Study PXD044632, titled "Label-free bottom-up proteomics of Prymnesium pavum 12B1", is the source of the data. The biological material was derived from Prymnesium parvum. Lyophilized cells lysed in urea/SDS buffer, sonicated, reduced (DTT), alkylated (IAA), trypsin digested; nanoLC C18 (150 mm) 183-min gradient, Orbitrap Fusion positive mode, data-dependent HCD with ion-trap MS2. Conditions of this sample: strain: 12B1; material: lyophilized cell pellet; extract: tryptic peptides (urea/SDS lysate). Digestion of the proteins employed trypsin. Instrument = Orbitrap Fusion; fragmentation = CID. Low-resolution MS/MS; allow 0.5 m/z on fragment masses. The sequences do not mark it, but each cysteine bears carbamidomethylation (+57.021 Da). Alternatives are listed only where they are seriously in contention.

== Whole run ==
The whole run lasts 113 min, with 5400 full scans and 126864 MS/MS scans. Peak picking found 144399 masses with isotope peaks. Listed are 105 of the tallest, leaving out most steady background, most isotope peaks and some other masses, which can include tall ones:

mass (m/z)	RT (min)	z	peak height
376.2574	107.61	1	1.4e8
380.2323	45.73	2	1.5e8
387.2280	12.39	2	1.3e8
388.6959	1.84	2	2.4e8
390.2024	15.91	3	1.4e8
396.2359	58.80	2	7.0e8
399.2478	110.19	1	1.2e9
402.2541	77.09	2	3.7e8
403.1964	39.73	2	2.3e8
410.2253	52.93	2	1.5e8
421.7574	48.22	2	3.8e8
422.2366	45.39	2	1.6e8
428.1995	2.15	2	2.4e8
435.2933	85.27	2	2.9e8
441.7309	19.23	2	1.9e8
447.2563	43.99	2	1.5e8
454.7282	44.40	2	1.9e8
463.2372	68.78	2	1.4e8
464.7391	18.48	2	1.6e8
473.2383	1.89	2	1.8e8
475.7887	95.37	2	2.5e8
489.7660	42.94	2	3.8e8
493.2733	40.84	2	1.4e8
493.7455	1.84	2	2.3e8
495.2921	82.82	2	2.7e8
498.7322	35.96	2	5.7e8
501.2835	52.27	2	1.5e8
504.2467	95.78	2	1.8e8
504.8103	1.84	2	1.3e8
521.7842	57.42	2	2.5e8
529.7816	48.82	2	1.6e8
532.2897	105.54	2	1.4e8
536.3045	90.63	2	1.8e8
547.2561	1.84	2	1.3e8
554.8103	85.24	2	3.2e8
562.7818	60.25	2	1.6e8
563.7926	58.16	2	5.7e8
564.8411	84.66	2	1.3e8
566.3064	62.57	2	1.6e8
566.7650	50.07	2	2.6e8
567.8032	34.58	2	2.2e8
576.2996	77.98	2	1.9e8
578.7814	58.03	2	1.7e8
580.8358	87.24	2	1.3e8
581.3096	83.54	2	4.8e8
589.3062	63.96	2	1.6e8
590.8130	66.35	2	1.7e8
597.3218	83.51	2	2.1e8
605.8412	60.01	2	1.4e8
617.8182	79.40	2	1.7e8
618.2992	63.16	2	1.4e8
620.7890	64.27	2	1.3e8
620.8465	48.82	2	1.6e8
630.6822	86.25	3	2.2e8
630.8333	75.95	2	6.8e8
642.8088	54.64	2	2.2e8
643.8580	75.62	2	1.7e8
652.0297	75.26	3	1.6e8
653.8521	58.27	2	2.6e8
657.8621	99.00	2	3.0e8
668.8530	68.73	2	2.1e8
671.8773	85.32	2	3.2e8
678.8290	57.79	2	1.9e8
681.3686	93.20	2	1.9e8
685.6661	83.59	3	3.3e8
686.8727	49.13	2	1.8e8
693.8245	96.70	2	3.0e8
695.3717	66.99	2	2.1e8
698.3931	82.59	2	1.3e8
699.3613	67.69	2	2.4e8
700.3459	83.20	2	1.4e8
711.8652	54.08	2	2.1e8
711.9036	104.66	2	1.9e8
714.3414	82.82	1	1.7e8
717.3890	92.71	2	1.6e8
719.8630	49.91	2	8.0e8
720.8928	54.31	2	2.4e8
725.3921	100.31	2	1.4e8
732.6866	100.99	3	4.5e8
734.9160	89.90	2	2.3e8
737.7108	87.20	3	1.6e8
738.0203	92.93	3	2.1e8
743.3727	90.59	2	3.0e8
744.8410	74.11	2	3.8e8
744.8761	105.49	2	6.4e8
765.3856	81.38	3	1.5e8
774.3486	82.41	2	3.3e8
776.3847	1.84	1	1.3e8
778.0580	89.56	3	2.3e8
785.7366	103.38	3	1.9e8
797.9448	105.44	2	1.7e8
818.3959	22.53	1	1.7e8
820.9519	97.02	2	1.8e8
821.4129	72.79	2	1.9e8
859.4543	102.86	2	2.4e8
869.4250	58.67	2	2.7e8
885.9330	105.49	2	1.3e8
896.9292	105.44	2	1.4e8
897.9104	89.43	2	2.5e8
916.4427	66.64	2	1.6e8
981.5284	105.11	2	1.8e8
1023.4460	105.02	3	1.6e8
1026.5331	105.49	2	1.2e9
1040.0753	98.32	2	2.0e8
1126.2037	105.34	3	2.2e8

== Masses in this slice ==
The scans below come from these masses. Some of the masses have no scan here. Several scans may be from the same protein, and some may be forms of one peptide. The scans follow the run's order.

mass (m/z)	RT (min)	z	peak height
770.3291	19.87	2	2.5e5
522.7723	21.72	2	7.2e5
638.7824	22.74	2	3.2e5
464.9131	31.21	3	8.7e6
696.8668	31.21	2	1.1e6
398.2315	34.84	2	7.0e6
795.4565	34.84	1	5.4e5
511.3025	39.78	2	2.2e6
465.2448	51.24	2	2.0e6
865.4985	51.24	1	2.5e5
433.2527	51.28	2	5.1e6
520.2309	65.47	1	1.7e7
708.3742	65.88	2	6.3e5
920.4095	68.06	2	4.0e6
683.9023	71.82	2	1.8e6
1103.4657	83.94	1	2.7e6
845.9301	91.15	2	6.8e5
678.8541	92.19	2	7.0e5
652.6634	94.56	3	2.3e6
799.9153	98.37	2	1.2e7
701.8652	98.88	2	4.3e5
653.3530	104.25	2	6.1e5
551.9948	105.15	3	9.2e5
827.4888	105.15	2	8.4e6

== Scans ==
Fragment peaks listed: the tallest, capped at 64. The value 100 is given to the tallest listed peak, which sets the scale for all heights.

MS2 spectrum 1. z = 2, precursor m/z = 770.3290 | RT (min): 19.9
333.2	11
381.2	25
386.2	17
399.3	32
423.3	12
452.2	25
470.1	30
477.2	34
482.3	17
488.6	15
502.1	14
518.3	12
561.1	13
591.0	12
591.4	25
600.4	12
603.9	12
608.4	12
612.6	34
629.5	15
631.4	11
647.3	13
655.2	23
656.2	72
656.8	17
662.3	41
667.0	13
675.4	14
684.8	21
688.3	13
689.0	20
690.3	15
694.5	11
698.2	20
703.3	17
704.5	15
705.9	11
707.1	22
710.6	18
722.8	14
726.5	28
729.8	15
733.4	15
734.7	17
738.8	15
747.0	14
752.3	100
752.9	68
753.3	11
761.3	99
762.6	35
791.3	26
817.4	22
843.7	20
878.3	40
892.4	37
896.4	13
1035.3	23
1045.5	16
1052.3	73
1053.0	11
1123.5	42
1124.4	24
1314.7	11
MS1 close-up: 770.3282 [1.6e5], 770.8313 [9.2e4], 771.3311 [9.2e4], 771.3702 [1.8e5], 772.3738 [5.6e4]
Peak assignments: 470.1 -> b5-H2O | 477.2 -> y4 | 591.4 -> y5 | 612.6 -> y11 2+ | 656.2 -> y12 2+ | 662.3 -> y6 | 705.9 -> y13 2+ | 761.3 -> p-H2O 2+ | 791.3 -> y7 | 878.3 -> b8 | 892.4 -> y8 | 1045.5 -> b10-H2O | 1052.3 -> y9 | 1123.5 -> y10 | 1124.4 -> y10 iso1
Sequence: EVSTACTEANDNTK - confident
Protein: Dynein heavy chain (AB1Y20_010554, A0AB34ISL0)

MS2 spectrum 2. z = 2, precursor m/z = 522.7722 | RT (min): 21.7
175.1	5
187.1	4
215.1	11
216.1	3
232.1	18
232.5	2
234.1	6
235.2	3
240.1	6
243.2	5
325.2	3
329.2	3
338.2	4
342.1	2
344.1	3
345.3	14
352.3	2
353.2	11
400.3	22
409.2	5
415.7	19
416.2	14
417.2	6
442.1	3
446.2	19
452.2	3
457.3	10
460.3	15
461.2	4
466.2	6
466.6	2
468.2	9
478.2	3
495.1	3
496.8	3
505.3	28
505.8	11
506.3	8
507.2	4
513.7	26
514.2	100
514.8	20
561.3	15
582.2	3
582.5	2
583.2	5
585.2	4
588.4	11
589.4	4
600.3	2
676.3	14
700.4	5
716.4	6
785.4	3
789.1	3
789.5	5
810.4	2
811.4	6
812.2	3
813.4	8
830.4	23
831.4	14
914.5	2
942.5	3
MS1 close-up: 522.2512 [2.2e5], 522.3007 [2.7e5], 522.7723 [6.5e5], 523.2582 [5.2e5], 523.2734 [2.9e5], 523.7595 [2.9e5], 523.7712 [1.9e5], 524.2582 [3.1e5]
Peak assignments: 175.1 -> y1 | 215.1 -> b2 | 232.1 -> y2 | 329.2 -> b3 | 345.3 -> y3 | 415.7 -> y7 2+ | 457.3 -> b4 | 460.3 -> y4 | 461.2 -> y4 iso1 | 514.2 -> p-H2O 2+ | 585.2 -> b5 | 588.4 -> y5 | 589.4 -> y5 iso1 | 700.4 -> b6 | 716.4 -> y6 | 813.4 -> b7 | 830.4 -> y7 | 831.4 -> y7 iso1 | 914.5 -> y8-NH3
Sequence: LTNQQDIGR - confident
Protein: Dynein heavy chain (AB1Y20_010554, A0AB34ISL0)

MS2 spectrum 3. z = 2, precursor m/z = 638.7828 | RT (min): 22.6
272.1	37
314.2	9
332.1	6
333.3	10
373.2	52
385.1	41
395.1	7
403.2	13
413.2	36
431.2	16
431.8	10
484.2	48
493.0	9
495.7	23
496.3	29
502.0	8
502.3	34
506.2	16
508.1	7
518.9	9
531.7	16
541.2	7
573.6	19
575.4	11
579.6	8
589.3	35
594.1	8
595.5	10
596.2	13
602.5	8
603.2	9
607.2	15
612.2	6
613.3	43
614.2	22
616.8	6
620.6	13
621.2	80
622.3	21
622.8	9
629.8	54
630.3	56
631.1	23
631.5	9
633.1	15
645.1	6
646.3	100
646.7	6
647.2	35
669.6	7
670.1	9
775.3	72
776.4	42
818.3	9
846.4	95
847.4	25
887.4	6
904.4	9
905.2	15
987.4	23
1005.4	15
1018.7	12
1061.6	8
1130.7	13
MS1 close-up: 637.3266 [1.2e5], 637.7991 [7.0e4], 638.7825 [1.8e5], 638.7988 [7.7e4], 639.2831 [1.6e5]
Peak assignments: 272.1 -> y2 | 332.1 -> b3 | 373.2 -> y3 | 403.2 -> a4 | 413.2 -> b4-H2O | 431.2 -> b4 | 484.2 -> b5-H2O | 502.3 -> y4 | 589.3 -> y5 | 613.3 -> b6-H2O | 614.2 -> b6-H2O iso1 | 630.3 -> p-H2O 2+ | 646.3 -> y6 | 775.3 -> y7 | 776.4 -> y7 iso1 | 846.4 -> y8 | 847.4 -> y8 iso1 | 887.4 -> b9-NH3 | 904.4 -> b9 | 987.4 -> b10-H2O | 1005.4 -> b10
Sequence: ESDVAEGSETPR - confident
Protein: Myb-like domain-containing protein (AB1Y20_014870, A0AB34JZ47)

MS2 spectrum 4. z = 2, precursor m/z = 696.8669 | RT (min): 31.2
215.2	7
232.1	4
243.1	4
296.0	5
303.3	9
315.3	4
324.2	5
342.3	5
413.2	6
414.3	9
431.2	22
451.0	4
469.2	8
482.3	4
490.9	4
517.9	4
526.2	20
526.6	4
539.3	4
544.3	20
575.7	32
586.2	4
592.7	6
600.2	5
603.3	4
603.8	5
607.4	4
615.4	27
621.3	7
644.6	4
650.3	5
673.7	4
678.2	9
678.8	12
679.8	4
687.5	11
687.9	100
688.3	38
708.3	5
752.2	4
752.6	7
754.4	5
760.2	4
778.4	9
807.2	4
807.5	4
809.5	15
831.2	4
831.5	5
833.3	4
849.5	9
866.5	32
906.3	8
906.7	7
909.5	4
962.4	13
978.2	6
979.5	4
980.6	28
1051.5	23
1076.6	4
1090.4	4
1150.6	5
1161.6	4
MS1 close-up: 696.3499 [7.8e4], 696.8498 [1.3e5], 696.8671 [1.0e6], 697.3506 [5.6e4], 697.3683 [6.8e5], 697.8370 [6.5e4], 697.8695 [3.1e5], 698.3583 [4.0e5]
Peak assignments: 232.1 -> y2 | 243.1 -> b2 | 303.3 -> y3 | 324.2 -> b3-H2O | 342.3 -> b3 | 431.2 -> y4 | 490.9 -> y10 2+ | 544.3 -> y5 | 575.7 -> y12 2+ | 615.4 -> y6 | 687.9 -> p-H2O 2+ | 752.6 -> y7 | 778.4 -> b8 | 809.5 -> y8 | 831.5 -> b9-H2O | 849.5 -> b9 | 866.5 -> y9 | 962.4 -> b10 | 980.6 -> y10 | 1051.5 -> y11 | 1150.6 -> y12 | 1161.6 -> b12
Sequence: EIVANGGHAIQAGR - confident
Protein: Protochlorophyllide reductase (AB1Y20_011385, A0AB34IQG2)

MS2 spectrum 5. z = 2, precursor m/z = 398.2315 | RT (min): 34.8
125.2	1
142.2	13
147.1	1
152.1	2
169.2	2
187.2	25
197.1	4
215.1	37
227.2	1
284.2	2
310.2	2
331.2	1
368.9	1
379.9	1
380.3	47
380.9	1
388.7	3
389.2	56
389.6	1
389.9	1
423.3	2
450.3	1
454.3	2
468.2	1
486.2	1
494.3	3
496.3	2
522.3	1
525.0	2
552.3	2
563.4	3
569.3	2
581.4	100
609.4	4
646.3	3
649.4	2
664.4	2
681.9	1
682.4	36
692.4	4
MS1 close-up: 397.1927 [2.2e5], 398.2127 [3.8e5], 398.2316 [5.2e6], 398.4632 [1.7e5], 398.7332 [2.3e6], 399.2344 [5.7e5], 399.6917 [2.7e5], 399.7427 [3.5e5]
Peak assignments: 187.2 -> a2 | 197.1 -> b2-H2O | 215.1 -> b2 | 284.2 -> b3-H2O | 310.2 -> y2 | 389.2 -> p-H2O 2+ | 494.3 -> y4 | 563.4 -> y5-H2O | 581.4 -> y5 | 664.4 -> y6-H2O | 682.4 -> y6
Sequence: ITSALYK - confident
Protein: Protochlorophyllide reductase (AB1Y20_011385, A0AB34IQG2)

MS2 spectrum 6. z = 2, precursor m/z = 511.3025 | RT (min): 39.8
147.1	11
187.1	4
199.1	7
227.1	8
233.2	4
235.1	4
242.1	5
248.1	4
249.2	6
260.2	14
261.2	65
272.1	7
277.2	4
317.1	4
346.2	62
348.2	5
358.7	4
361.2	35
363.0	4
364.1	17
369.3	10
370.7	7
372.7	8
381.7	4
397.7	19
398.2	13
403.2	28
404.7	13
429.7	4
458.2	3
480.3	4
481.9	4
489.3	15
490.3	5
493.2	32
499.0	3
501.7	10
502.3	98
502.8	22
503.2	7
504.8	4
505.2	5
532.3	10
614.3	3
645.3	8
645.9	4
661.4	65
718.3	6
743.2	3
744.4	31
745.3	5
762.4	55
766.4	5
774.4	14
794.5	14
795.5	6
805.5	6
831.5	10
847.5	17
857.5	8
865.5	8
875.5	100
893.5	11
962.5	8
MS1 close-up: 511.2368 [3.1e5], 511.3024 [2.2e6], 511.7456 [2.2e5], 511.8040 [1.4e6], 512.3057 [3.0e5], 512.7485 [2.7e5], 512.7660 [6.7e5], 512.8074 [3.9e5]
Peak assignments: 147.1 -> y1 | 242.1 -> y2-H2O | 260.2 -> y2 | 361.2 -> y3 | 369.3 -> b3 | 502.3 -> p-H2O 2+ | 532.3 -> b4 | 661.4 -> b5 | 744.4 -> b6-H2O | 762.4 -> b6 | 766.4 -> y6 | 847.5 -> y7-H2O or a7 | 857.5 -> b7-H2O | 865.5 -> y7 | 875.5 -> b7
Sequence: RVLYETLK - confident
Protein: Protochlorophyllide reductase (AB1Y20_011385, A0AB34IQG2)

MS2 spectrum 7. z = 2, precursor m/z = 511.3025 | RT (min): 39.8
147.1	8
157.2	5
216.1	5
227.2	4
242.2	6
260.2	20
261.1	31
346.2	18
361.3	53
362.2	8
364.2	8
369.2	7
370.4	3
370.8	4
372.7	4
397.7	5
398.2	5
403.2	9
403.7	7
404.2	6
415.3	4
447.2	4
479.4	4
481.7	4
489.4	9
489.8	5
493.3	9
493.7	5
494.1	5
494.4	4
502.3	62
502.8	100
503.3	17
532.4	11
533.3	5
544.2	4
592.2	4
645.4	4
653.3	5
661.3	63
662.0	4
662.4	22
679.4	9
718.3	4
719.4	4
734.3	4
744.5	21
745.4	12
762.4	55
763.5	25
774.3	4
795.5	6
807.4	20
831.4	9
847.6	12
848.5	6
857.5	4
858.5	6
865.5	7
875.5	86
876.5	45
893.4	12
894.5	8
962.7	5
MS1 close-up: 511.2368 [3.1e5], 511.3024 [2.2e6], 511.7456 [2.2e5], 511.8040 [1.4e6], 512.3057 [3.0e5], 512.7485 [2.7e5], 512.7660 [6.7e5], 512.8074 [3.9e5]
The same precursor as scan 6 and at about the same time. Recurring here: scan 6's b4, b5, b6, b7, y1, y2, y3 and y7.
Peak assignments: 147.1 -> y1 | 242.2 -> y2-H2O | 260.2 -> y2 | 361.3 -> y3 | 362.2 -> y3 iso1 | 369.2 -> b3 | 502.8 -> p-H2O 2+ | 532.4 -> b4 | 533.3 -> b4 iso1 | 653.3 -> y5 | 661.3 -> b5 | 744.5 -> b6-H2O | 762.4 -> b6 | 763.5 -> b6 iso1 | 847.6 -> a7 or y7-H2O | 857.5 -> b7-H2O | 858.5 -> b7-NH3 | 865.5 -> y7 | 875.5 -> b7 | 876.5 -> b7 iso1
Sequence: RVLYETLK - confident
Protein: Protochlorophyllide reductase (AB1Y20_011385, A0AB34IQG2)

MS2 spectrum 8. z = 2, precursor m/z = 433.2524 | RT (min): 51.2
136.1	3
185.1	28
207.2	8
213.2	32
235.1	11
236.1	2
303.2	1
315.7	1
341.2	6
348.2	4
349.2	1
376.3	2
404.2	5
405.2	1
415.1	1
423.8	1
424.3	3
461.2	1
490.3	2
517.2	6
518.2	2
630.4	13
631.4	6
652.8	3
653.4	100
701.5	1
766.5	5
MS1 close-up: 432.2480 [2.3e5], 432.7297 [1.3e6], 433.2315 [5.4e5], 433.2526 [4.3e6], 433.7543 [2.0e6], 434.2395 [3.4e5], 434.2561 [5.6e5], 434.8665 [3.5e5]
Compared with scan 6, the neutral mass is about 156.10 Da lighter. The peaks in common include that scan's y6. Moved by the same mass: scan 6's b3 to 213.2 (b2 here), b4 to 376.3 (b3 here).
Peak assignments: 136.1 -> imm(Y) | 185.1 -> a2 | 213.2 -> b2 | 348.2 -> a3 | 376.3 -> b3 | 424.3 -> p-H2O 2+ | 490.3 -> y4 | 653.4 -> y5 | 701.5 -> b6-H2O | 766.5 -> y6
Sequence: VLYETLK - probable
Protein: Protochlorophyllide reductase (AB1Y20_011385, A0AB34IQG2)

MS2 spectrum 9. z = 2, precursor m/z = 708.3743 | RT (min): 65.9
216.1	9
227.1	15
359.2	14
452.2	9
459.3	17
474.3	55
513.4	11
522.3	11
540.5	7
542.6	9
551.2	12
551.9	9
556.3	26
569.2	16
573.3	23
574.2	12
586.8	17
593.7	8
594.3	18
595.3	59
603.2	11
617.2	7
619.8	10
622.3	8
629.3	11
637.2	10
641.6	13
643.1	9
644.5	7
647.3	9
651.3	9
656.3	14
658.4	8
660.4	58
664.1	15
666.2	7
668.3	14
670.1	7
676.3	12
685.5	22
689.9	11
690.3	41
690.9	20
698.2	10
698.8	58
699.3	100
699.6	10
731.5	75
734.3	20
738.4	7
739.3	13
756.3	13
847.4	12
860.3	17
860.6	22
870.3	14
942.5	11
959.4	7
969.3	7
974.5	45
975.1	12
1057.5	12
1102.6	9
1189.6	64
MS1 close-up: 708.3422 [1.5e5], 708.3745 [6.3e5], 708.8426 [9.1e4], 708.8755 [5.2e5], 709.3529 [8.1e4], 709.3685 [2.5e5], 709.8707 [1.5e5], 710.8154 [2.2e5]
Peak assignments: 227.1 -> b2 | 359.2 -> y3 | 474.3 -> y4 | 551.9 -> y10 2+ | 556.3 -> b5 | 573.3 -> y5 | 595.3 -> y11 2+ | 660.4 -> y6 | 668.3 -> b6-NH3 | 685.5 -> b6 | 699.3 -> p-H2O 2+ | 731.5 -> y7 | 738.4 -> b7-H2O | 739.3 -> b7-NH3 | 756.3 -> b7 | 860.6 -> y8 | 942.5 -> b9 | 974.5 -> y9 | 1057.5 -> b10 | 1102.6 -> y10 | 1189.6 -> y11
Sequence: LLSQNEASVDALR - confident
Protein: Dynein heavy chain (AB1Y20_010554, A0AB34ISL0)

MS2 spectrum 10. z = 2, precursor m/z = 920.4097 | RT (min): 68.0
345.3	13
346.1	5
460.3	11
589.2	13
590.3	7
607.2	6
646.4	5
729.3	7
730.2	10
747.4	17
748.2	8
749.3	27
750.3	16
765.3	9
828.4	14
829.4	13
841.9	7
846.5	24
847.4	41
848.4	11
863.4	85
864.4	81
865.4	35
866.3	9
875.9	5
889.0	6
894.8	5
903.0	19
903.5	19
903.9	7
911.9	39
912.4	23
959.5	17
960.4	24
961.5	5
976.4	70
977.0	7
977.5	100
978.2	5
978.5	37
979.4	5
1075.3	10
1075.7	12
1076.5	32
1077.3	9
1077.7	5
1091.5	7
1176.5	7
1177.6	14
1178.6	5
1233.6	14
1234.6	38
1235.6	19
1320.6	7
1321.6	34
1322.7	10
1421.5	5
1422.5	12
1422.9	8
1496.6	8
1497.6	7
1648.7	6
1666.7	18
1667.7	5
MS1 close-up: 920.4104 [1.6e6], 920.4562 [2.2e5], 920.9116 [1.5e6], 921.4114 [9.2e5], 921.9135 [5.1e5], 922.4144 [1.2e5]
Peak assignments: 345.3 -> y3 | 460.3 -> y4 | 589.2 -> b6-H2O or y5 | 607.2 -> b6 | 646.4 -> b7-H2O | 747.4 -> b8-H2O | 748.2 -> b8-H2O iso1 | 749.3 -> y6 | 750.3 -> y6 iso1 | 765.3 -> b8 | 846.5 -> b9-H2O or y7-NH3 | 863.4 -> y7 | 875.9 -> y16-H2O 2+ | 911.9 -> p-H2O 2+ | 959.5 -> b10-H2O | 976.4 -> y8 | 977.5 -> b10 | 1075.7 -> y9 | 1091.5 -> b11 | 1176.5 -> y10 | 1233.6 -> y11 | 1320.6 -> y12 | 1648.7 -> b16-NH3
Sequence: ASMETSGTVINCEDGLR - confident
Protein: Protochlorophyllide reductase (AB1Y20_011385, A0AB34IQG2)

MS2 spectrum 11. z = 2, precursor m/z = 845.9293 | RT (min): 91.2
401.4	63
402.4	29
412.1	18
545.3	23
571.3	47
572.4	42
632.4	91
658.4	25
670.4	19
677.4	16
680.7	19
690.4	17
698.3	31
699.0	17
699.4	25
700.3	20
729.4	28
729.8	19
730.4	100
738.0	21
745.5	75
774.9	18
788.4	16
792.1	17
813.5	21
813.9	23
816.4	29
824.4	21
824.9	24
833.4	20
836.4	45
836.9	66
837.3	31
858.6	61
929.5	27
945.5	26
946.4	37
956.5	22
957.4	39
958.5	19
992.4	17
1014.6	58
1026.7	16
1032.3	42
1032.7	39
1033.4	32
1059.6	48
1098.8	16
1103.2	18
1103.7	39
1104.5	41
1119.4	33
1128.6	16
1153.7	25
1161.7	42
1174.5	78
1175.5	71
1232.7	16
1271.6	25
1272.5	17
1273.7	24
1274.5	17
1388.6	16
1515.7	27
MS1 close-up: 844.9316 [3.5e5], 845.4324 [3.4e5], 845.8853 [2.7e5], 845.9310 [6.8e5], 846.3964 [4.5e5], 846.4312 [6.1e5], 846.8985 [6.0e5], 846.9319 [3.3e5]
Peak assignments: 545.3 -> y4 | 632.4 -> y5 | 677.4 -> b6 | 745.5 -> y6 | 774.9 -> y13 2+ | 816.4 -> b8-NH3 | 833.4 -> b8 | 836.9 -> p-H2O 2+ | 858.6 -> y7 | 929.5 -> b9-NH3 | 946.4 -> b9 | 1014.6 -> y9 | 1059.6 -> b10 | 1128.6 -> b11-H2O | 1161.7 -> y10
Sequence: AACNIM[Oxidation]GVILSQELR - confident
Protein: Protochlorophyllide reductase (AB1Y20_011385, A0AB34IQG2)

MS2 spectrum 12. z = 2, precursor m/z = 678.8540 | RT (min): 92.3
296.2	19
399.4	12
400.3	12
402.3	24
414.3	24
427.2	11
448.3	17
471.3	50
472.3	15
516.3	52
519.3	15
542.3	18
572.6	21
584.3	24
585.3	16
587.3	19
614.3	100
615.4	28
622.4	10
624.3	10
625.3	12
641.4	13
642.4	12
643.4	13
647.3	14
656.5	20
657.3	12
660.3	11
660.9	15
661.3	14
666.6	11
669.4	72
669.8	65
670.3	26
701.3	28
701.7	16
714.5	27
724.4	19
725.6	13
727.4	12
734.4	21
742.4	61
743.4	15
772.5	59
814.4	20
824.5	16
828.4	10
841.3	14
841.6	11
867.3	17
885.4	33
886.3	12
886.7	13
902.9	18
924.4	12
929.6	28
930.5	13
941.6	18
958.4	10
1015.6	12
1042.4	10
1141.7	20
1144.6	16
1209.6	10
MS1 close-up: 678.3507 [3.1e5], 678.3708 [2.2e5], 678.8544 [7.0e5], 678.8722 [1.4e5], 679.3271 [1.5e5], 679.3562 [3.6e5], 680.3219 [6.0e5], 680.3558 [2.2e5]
Peak assignments: 516.3 -> y4 | 585.3 -> b5 | 587.3 -> y5 | 656.5 -> b6 | 669.4 -> p-H2O 2+ | 701.3 -> y6 | 772.5 -> y7 | 958.4 -> y8 | 1015.6 -> y9 | 1144.6 -> y10
Sequence: VLEGWANAPLMR - confident
Protein: Dynein heavy chain (AB1Y20_010554, A0AB34ISL0)

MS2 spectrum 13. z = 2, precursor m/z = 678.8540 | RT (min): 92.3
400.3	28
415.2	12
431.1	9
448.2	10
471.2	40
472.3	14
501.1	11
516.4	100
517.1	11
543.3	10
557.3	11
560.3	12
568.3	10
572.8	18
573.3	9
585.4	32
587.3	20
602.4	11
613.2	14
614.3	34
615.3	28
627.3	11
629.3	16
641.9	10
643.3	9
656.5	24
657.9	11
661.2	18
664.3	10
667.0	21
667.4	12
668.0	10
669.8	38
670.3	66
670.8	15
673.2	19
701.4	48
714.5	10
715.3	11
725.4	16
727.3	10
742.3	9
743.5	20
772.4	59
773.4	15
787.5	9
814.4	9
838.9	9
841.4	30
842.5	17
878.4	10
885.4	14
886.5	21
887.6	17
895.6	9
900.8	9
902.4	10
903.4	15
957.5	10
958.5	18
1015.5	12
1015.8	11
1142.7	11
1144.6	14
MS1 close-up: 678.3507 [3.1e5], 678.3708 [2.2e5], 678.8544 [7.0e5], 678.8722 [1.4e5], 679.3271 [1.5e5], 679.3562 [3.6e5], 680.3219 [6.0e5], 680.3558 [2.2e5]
Same precursor as scan 12 and at about the same time. Recurring here: that scan's b5, y4, y5, y6, y7, y8, y9 and y10.
Peak assignments: 516.4 -> y4 | 557.3 -> a5 | 572.8 -> y10 2+ | 585.4 -> b5 | 587.3 -> y5 | 629.3 -> y11 2+ | 670.3 -> p-H2O 2+ | 701.4 -> y6 | 772.4 -> y7 | 773.4 -> y7 iso1 | 841.4 -> b8 | 842.5 -> b8 iso1 | 958.5 -> y8 | 1015.5 -> y9 | 1144.6 -> y10
Sequence: VLEGWANAPLMR - confident
Protein: Dynein heavy chain (AB1Y20_010554, A0AB34ISL0)

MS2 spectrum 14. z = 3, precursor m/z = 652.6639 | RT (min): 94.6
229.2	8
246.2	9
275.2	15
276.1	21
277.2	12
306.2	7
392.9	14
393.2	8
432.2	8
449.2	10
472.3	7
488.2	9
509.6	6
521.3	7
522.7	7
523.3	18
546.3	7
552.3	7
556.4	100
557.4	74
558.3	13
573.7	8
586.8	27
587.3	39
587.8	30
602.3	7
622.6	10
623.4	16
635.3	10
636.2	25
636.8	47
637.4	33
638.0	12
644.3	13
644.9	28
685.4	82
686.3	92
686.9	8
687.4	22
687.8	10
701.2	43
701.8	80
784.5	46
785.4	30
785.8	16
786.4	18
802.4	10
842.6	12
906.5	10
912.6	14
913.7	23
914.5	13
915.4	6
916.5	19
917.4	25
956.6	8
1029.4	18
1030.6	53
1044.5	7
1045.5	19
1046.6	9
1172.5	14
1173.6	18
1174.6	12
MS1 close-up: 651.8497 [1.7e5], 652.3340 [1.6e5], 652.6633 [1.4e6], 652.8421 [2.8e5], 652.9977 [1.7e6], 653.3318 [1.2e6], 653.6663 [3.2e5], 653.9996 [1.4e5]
Peak assignments: 275.2 -> y3 | 392.9 -> y8 2+ or b6-H2O 2+ | 521.3 -> y11 2+ | 522.7 -> b8 2+ | 556.4 -> y6 | 586.8 -> b10 2+ | 635.3 -> y13 2+ | 636.2 -> b11 2+ | 685.4 -> y7 | 701.2 -> b12 2+ | 784.5 -> y8 | 785.4 -> y8 iso1 | 802.4 -> b6 | 912.6 -> y10 | 1044.5 -> b8 | 1172.5 -> b10
Sequence: YSHIWDIEGAVEPAIGAK - probable
Protein: Protochlorophyllide reductase (AB1Y20_011385, A0AB34IQG2)

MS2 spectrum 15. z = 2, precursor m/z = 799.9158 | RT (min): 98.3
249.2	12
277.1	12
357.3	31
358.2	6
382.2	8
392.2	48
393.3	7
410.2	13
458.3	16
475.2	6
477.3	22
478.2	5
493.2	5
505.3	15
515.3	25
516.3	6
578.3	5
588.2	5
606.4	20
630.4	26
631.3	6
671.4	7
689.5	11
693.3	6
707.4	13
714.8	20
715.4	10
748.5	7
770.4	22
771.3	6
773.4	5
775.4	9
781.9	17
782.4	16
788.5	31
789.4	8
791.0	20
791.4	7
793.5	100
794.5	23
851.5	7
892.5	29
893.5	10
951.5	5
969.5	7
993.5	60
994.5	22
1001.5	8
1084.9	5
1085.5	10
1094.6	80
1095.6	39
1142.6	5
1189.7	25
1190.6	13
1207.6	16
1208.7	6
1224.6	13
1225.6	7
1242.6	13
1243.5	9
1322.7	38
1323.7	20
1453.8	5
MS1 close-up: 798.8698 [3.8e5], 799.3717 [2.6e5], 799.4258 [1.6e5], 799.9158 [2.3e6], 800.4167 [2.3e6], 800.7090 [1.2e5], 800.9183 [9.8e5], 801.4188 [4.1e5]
Peak assignments: 249.2 -> a2 | 277.1 -> b2 | 357.3 -> y3 | 358.2 -> y3 iso1 | 392.2 -> b3 | 393.3 -> b3 iso1 | 458.3 -> y4 | 477.3 -> a4 | 505.3 -> b4 | 515.3 -> y5 | 516.3 -> y5 iso1 | 578.3 -> a5 | 606.4 -> b5 | 630.4 -> y6 | 631.3 -> y6 iso1 | 689.5 -> b6-H2O | 707.4 -> b6 | 775.4 -> y7-H2O | 788.5 -> b7-H2O | 789.4 -> b7-H2O iso1 | 791.0 -> p-H2O 2+ | 793.5 -> y7 | 794.5 -> y7 iso1 | 892.5 -> y8 | 893.5 -> y8 iso1 | 951.5 -> b8-H2O | 969.5 -> b8 | 993.5 -> y9 | 994.5 -> y9 iso1 | 1094.6 -> y10 | 1095.6 -> y10 iso1 | 1189.7 -> y11-H2O | 1207.6 -> y11 | 1208.7 -> y11 iso1 | 1224.6 -> b11-H2O | 1242.6 -> b11 | 1243.5 -> b11 iso1 | 1322.7 -> y12 | 1323.7 -> y12 iso1
Sequence: YLDITTVYDGTPLK - confident
Protein: Protochlorophyllide reductase (AB1Y20_011385, A0AB34IQG2)

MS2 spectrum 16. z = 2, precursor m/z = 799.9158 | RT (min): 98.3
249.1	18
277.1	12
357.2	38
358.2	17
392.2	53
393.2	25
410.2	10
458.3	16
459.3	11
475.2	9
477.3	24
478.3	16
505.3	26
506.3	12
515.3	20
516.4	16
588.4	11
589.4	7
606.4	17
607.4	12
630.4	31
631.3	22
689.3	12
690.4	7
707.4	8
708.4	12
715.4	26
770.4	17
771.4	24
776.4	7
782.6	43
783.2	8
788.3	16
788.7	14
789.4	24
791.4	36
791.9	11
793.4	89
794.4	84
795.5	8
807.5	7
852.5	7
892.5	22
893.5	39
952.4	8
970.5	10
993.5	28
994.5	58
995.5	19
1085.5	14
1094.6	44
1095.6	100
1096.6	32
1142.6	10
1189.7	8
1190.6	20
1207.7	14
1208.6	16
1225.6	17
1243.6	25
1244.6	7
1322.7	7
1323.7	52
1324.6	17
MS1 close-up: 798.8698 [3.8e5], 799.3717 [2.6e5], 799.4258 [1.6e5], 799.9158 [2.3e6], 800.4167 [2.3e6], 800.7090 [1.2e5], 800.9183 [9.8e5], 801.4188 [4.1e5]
Same precursor as scan 15 and at about the same time. The peaks in common include scan 15's y5, y6, y7, y8, y9, y10, y11 and y12.
Peak assignments: 249.1 -> a2 | 277.1 -> b2 | 357.2 -> y3 | 392.2 -> b3 | 458.3 -> y4 | 477.3 -> a4 | 505.3 -> b4 | 515.3 -> y5 | 588.4 -> b5-H2O | 606.4 -> b5 | 630.4 -> y6 | 689.3 -> b6-H2O | 707.4 -> b6 | 776.4 -> y7-NH3 | 788.3 -> b7-H2O | 793.4 -> y7 | 892.5 -> y8 | 993.5 -> y9 | 1094.6 -> y10 | 1190.6 -> y11-NH3 | 1207.7 -> y11 | 1322.7 -> y12
Sequence: YLDITTVYDGTPLK - confident
Protein: Protochlorophyllide reductase (AB1Y20_011385, A0AB34IQG2)

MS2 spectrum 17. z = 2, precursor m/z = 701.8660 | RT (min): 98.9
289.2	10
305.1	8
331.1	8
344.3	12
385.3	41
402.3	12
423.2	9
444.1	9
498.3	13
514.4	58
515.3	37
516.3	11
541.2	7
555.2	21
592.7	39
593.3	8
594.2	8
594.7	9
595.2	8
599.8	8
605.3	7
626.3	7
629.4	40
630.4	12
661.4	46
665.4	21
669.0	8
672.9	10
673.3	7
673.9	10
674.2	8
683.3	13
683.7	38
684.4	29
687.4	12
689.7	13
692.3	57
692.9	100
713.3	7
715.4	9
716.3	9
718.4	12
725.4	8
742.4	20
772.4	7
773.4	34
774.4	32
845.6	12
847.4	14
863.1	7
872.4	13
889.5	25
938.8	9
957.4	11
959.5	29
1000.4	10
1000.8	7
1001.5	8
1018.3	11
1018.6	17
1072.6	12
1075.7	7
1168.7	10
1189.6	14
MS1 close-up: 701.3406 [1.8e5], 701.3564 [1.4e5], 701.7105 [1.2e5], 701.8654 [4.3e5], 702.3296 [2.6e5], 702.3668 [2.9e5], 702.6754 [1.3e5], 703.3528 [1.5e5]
Peak assignments: 331.1 -> b3 | 385.3 -> y3 | 423.2 -> y7 2+ | 444.1 -> b4 | 514.4 -> y4 | 541.2 -> b5-NH3 | 629.4 -> b6 | 630.4 -> b6 iso1 | 661.4 -> y5 | 692.9 -> p-H2O 2+ | 725.4 -> b7-NH3 | 742.4 -> b7 | 845.6 -> y7 | 872.4 -> b8-NH3 | 889.5 -> b8 | 959.5 -> y8 | 1000.4 -> b9-H2O | 1018.6 -> b9 | 1072.6 -> y9
Sequence: SDQINALFEPLR - confident
Protein: Dynein heavy chain (AB1Y20_010554, A0AB34ISL0)

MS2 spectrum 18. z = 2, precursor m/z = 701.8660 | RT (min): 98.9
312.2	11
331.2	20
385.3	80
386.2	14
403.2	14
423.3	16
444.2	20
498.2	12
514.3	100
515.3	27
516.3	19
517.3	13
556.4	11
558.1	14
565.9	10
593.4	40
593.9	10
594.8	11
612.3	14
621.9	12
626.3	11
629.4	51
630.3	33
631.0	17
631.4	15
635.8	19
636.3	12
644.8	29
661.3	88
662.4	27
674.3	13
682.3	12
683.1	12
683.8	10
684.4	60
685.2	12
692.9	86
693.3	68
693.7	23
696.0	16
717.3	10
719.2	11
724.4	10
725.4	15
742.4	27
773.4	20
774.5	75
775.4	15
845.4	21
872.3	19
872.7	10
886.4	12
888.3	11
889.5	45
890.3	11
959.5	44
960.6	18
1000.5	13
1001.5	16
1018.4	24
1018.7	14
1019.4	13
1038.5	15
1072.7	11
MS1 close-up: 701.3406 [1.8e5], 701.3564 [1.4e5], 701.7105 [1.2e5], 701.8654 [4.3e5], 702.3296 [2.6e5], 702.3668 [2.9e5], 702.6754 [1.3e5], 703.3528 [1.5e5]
Same precursor as scan 17 and at about the same time. Shared peaks include that scan's b9, y3, y4, y5, y7, y7 2+, y8 and y9.
Peak assignments: 331.2 -> b3 | 385.3 -> y3 | 386.2 -> y3 iso1 | 423.3 -> y7 2+ | 444.2 -> b4 | 514.3 -> y4 | 515.3 -> y4 iso1 | 558.1 -> b5 | 612.3 -> b6-NH3 | 629.4 -> b6 | 661.3 -> y5 | 662.4 -> y5 iso1 | 692.9 -> p-H2O 2+ | 724.4 -> b7-H2O | 725.4 -> b7-NH3 | 742.4 -> b7 | 774.5 -> y6 | 775.4 -> y6 iso1 | 845.4 -> y7 | 889.5 -> b8 | 890.3 -> b8 iso1 | 959.5 -> y8 | 960.6 -> y8 iso1 | 1000.5 -> b9-H2O | 1001.5 -> b9-NH3 | 1018.4 -> b9 | 1072.7 -> y9
Sequence: SDQINALFEPLR - confident
Protein: Dynein heavy chain (AB1Y20_010554, A0AB34ISL0)

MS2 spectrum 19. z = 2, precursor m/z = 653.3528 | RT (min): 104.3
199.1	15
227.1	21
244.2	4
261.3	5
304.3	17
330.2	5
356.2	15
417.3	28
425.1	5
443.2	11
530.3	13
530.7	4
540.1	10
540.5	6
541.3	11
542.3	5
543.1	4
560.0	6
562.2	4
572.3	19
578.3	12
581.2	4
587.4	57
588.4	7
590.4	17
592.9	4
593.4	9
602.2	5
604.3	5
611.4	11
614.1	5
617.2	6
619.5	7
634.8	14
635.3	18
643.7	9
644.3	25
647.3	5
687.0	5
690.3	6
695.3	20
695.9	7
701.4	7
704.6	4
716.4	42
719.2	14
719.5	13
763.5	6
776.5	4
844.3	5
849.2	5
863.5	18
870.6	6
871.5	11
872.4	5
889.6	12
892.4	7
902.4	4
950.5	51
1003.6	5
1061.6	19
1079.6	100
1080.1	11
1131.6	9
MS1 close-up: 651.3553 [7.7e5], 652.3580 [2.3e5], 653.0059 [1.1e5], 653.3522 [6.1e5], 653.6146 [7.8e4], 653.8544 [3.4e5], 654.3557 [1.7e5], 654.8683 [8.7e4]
Peak assignments: 199.1 -> a2 | 227.1 -> b2 | 304.3 -> y2 | 356.2 -> b3 | 417.3 -> y3 | 443.2 -> b4 | 530.3 -> y4 | 540.5 -> y9 2+ | 572.3 -> b5-H2O | 587.4 -> y5 | 588.4 -> y5 iso1 | 590.4 -> b5 | 644.3 -> p-H2O 2+ | 701.4 -> b6-H2O | 716.4 -> y6 | 719.2 -> b6 | 776.5 -> b7 | 863.5 -> y7 | 871.5 -> b8-H2O | 872.4 -> b8-H2O iso1 | 889.6 -> b8 | 950.5 -> y8 | 1061.6 -> y9-H2O | 1079.6 -> y9 | 1131.6 -> b10
Sequence: LIESFEGLLER - confident
Protein: Dynein heavy chain (AB1Y20_010554, A0AB34ISL0)

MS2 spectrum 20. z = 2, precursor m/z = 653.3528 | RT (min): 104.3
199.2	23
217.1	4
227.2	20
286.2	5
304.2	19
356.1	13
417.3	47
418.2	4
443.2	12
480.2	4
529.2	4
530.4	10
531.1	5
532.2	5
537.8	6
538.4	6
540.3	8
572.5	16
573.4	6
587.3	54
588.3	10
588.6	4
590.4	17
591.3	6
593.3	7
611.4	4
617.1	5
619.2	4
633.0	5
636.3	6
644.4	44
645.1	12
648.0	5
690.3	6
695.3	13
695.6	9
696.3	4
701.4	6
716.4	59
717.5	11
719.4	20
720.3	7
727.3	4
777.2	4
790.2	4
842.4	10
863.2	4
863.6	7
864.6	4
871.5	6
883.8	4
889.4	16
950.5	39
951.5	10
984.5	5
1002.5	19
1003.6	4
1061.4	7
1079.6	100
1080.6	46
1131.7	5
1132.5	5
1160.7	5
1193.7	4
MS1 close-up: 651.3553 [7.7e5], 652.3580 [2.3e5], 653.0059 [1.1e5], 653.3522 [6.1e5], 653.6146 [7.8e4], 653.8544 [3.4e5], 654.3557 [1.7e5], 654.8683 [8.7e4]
Same precursor as scan 19 and at about the same time. Recurring here: that scan's y3, y4, y5, y6, y7, y8, y9 and y9 2+.
Peak assignments: 199.2 -> a2 | 227.2 -> b2 | 286.2 -> y2-H2O | 304.2 -> y2 | 356.1 -> b3 | 417.3 -> y3 | 418.2 -> y3 iso1 | 443.2 -> b4 | 530.4 -> y4 | 540.3 -> y9 2+ | 572.5 -> b5-H2O | 573.4 -> b5-H2O iso1 | 587.3 -> y5 | 588.3 -> y5 iso1 | 590.4 -> b5 | 591.3 -> b5 iso1 | 644.4 -> p-H2O 2+ | 645.1 -> p-NH3 2+ | 701.4 -> b6-H2O | 716.4 -> y6 | 717.5 -> y6 iso1 | 719.4 -> b6 | 720.3 -> b6 iso1 | 863.6 -> y7 | 864.6 -> y7 iso1 | 871.5 -> b8-H2O | 889.4 -> b8 | 950.5 -> y8 | 951.5 -> y8 iso1 | 984.5 -> b9-H2O | 1002.5 -> b9 | 1003.6 -> b9 iso1 | 1061.4 -> y9-H2O | 1079.6 -> y9 | 1080.6 -> y9 iso1 | 1131.7 -> b10 | 1132.5 -> b10 iso1
Sequence: LIESFEGLLER - confident
Protein: Dynein heavy chain (AB1Y20_010554, A0AB34ISL0)

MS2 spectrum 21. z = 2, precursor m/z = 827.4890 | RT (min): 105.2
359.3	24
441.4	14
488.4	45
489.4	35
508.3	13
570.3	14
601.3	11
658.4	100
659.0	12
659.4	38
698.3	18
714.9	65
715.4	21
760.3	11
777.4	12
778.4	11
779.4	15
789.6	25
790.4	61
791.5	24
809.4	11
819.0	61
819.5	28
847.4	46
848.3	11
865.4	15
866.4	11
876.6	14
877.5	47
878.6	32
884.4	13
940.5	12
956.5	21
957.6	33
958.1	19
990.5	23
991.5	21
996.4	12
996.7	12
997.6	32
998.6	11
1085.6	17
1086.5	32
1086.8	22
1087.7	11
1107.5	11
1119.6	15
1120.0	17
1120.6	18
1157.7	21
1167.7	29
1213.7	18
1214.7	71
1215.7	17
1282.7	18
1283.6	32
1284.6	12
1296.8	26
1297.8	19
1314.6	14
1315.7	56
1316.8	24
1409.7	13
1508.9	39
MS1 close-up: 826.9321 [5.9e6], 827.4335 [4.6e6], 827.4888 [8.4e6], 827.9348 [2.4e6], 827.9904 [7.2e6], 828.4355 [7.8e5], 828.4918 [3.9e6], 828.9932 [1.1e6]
Peak assignments: 359.3 -> y3 | 441.4 -> b4 | 488.4 -> y4 | 601.3 -> y5 | 658.4 -> y6 | 698.3 -> b7 | 809.4 -> b8-NH3 | 819.0 -> p-H2O 2+ | 865.4 -> b9-H2O | 956.5 -> y9 | 996.7 -> b10 | 1085.6 -> y10 | 1213.7 -> y12 | 1296.8 -> y13-H2O | 1297.8 -> y13-H2O iso1 | 1314.6 -> y13 | 1409.7 -> y14-H2O
Sequence: ILITGAEQGLGLELVK - confident
Protein: Protochlorophyllide reductase (AB1Y20_011385, A0AB34IQG2)

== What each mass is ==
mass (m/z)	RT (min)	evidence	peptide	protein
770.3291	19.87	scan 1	EVSTACTEANDNTK	Dynein heavy chain (A0AB34ISL0)
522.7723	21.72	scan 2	LTNQQDIGR	Dynein heavy chain (A0AB34ISL0)
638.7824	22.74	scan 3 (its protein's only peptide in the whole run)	ESDVAEGSETPR	Myb-like domain-containing protein (A0AB34JZ47) (rests on one peptide)
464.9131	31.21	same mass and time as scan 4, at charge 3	EIVANGGHAIQAGR	Protochlorophyllide reductase (A0AB34IQG2)
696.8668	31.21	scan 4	EIVANGGHAIQAGR	Protochlorophyllide reductase (A0AB34IQG2)
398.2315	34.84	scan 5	ITSALYK	Protochlorophyllide reductase (A0AB34IQG2)
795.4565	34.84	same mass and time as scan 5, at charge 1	ITSALYK	Protochlorophyllide reductase (A0AB34IQG2)
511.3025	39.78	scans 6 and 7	RVLYETLK	Protochlorophyllide reductase (A0AB34IQG2)
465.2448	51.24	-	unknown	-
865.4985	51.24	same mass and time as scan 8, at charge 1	VLYETLK	Protochlorophyllide reductase (A0AB34IQG2)
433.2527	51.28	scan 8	VLYETLK	Protochlorophyllide reductase (A0AB34IQG2)
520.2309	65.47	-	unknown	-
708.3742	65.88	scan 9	LLSQNEASVDALR	Dynein heavy chain (A0AB34ISL0)
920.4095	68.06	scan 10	ASMETSGTVINCEDGLR	Protochlorophyllide reductase (A0AB34IQG2)
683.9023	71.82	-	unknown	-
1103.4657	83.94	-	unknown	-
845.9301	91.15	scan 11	AACNIM[Oxidation]GVILSQELR	Protochlorophyllide reductase (A0AB34IQG2)
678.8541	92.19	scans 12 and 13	VLEGWANAPLMR	Dynein heavy chain (A0AB34ISL0)
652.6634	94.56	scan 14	YSHIWDIEGAVEPAIGAK	Protochlorophyllide reductase (A0AB34IQG2)
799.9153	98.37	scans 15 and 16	YLDITTVYDGTPLK	Protochlorophyllide reductase (A0AB34IQG2)
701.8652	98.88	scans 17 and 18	SDQINALFEPLR	Dynein heavy chain (A0AB34ISL0)
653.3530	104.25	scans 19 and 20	LIESFEGLLER	Dynein heavy chain (A0AB34ISL0)
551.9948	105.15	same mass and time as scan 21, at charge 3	ILITGAEQGLGLELVK	Protochlorophyllide reductase (A0AB34IQG2)
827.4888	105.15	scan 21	ILITGAEQGLGLELVK	Protochlorophyllide reductase (A0AB34IQG2)

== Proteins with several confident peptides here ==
- Scans 1, 2, 9, 12, 13, 17, 18, 19 and 20: 6 peptides of Dynein heavy chain (AB1Y20_010554, A0AB34ISL0). These scans cover residues 272-285, 517-527, 792-803, 1146-1157, 2720-2728 and 3055-3067 of its 4506 residues.
- Scans 4, 5, 6, 7, 8, 10, 11, 14, 15, 16 and 21: 9 peptides of Protochlorophyllide reductase (AB1Y20_011385, A0AB34IQG2). These scans cover residues 32-45, 49-78, 164-170, 220-234 and 256-298 of its 301 residues.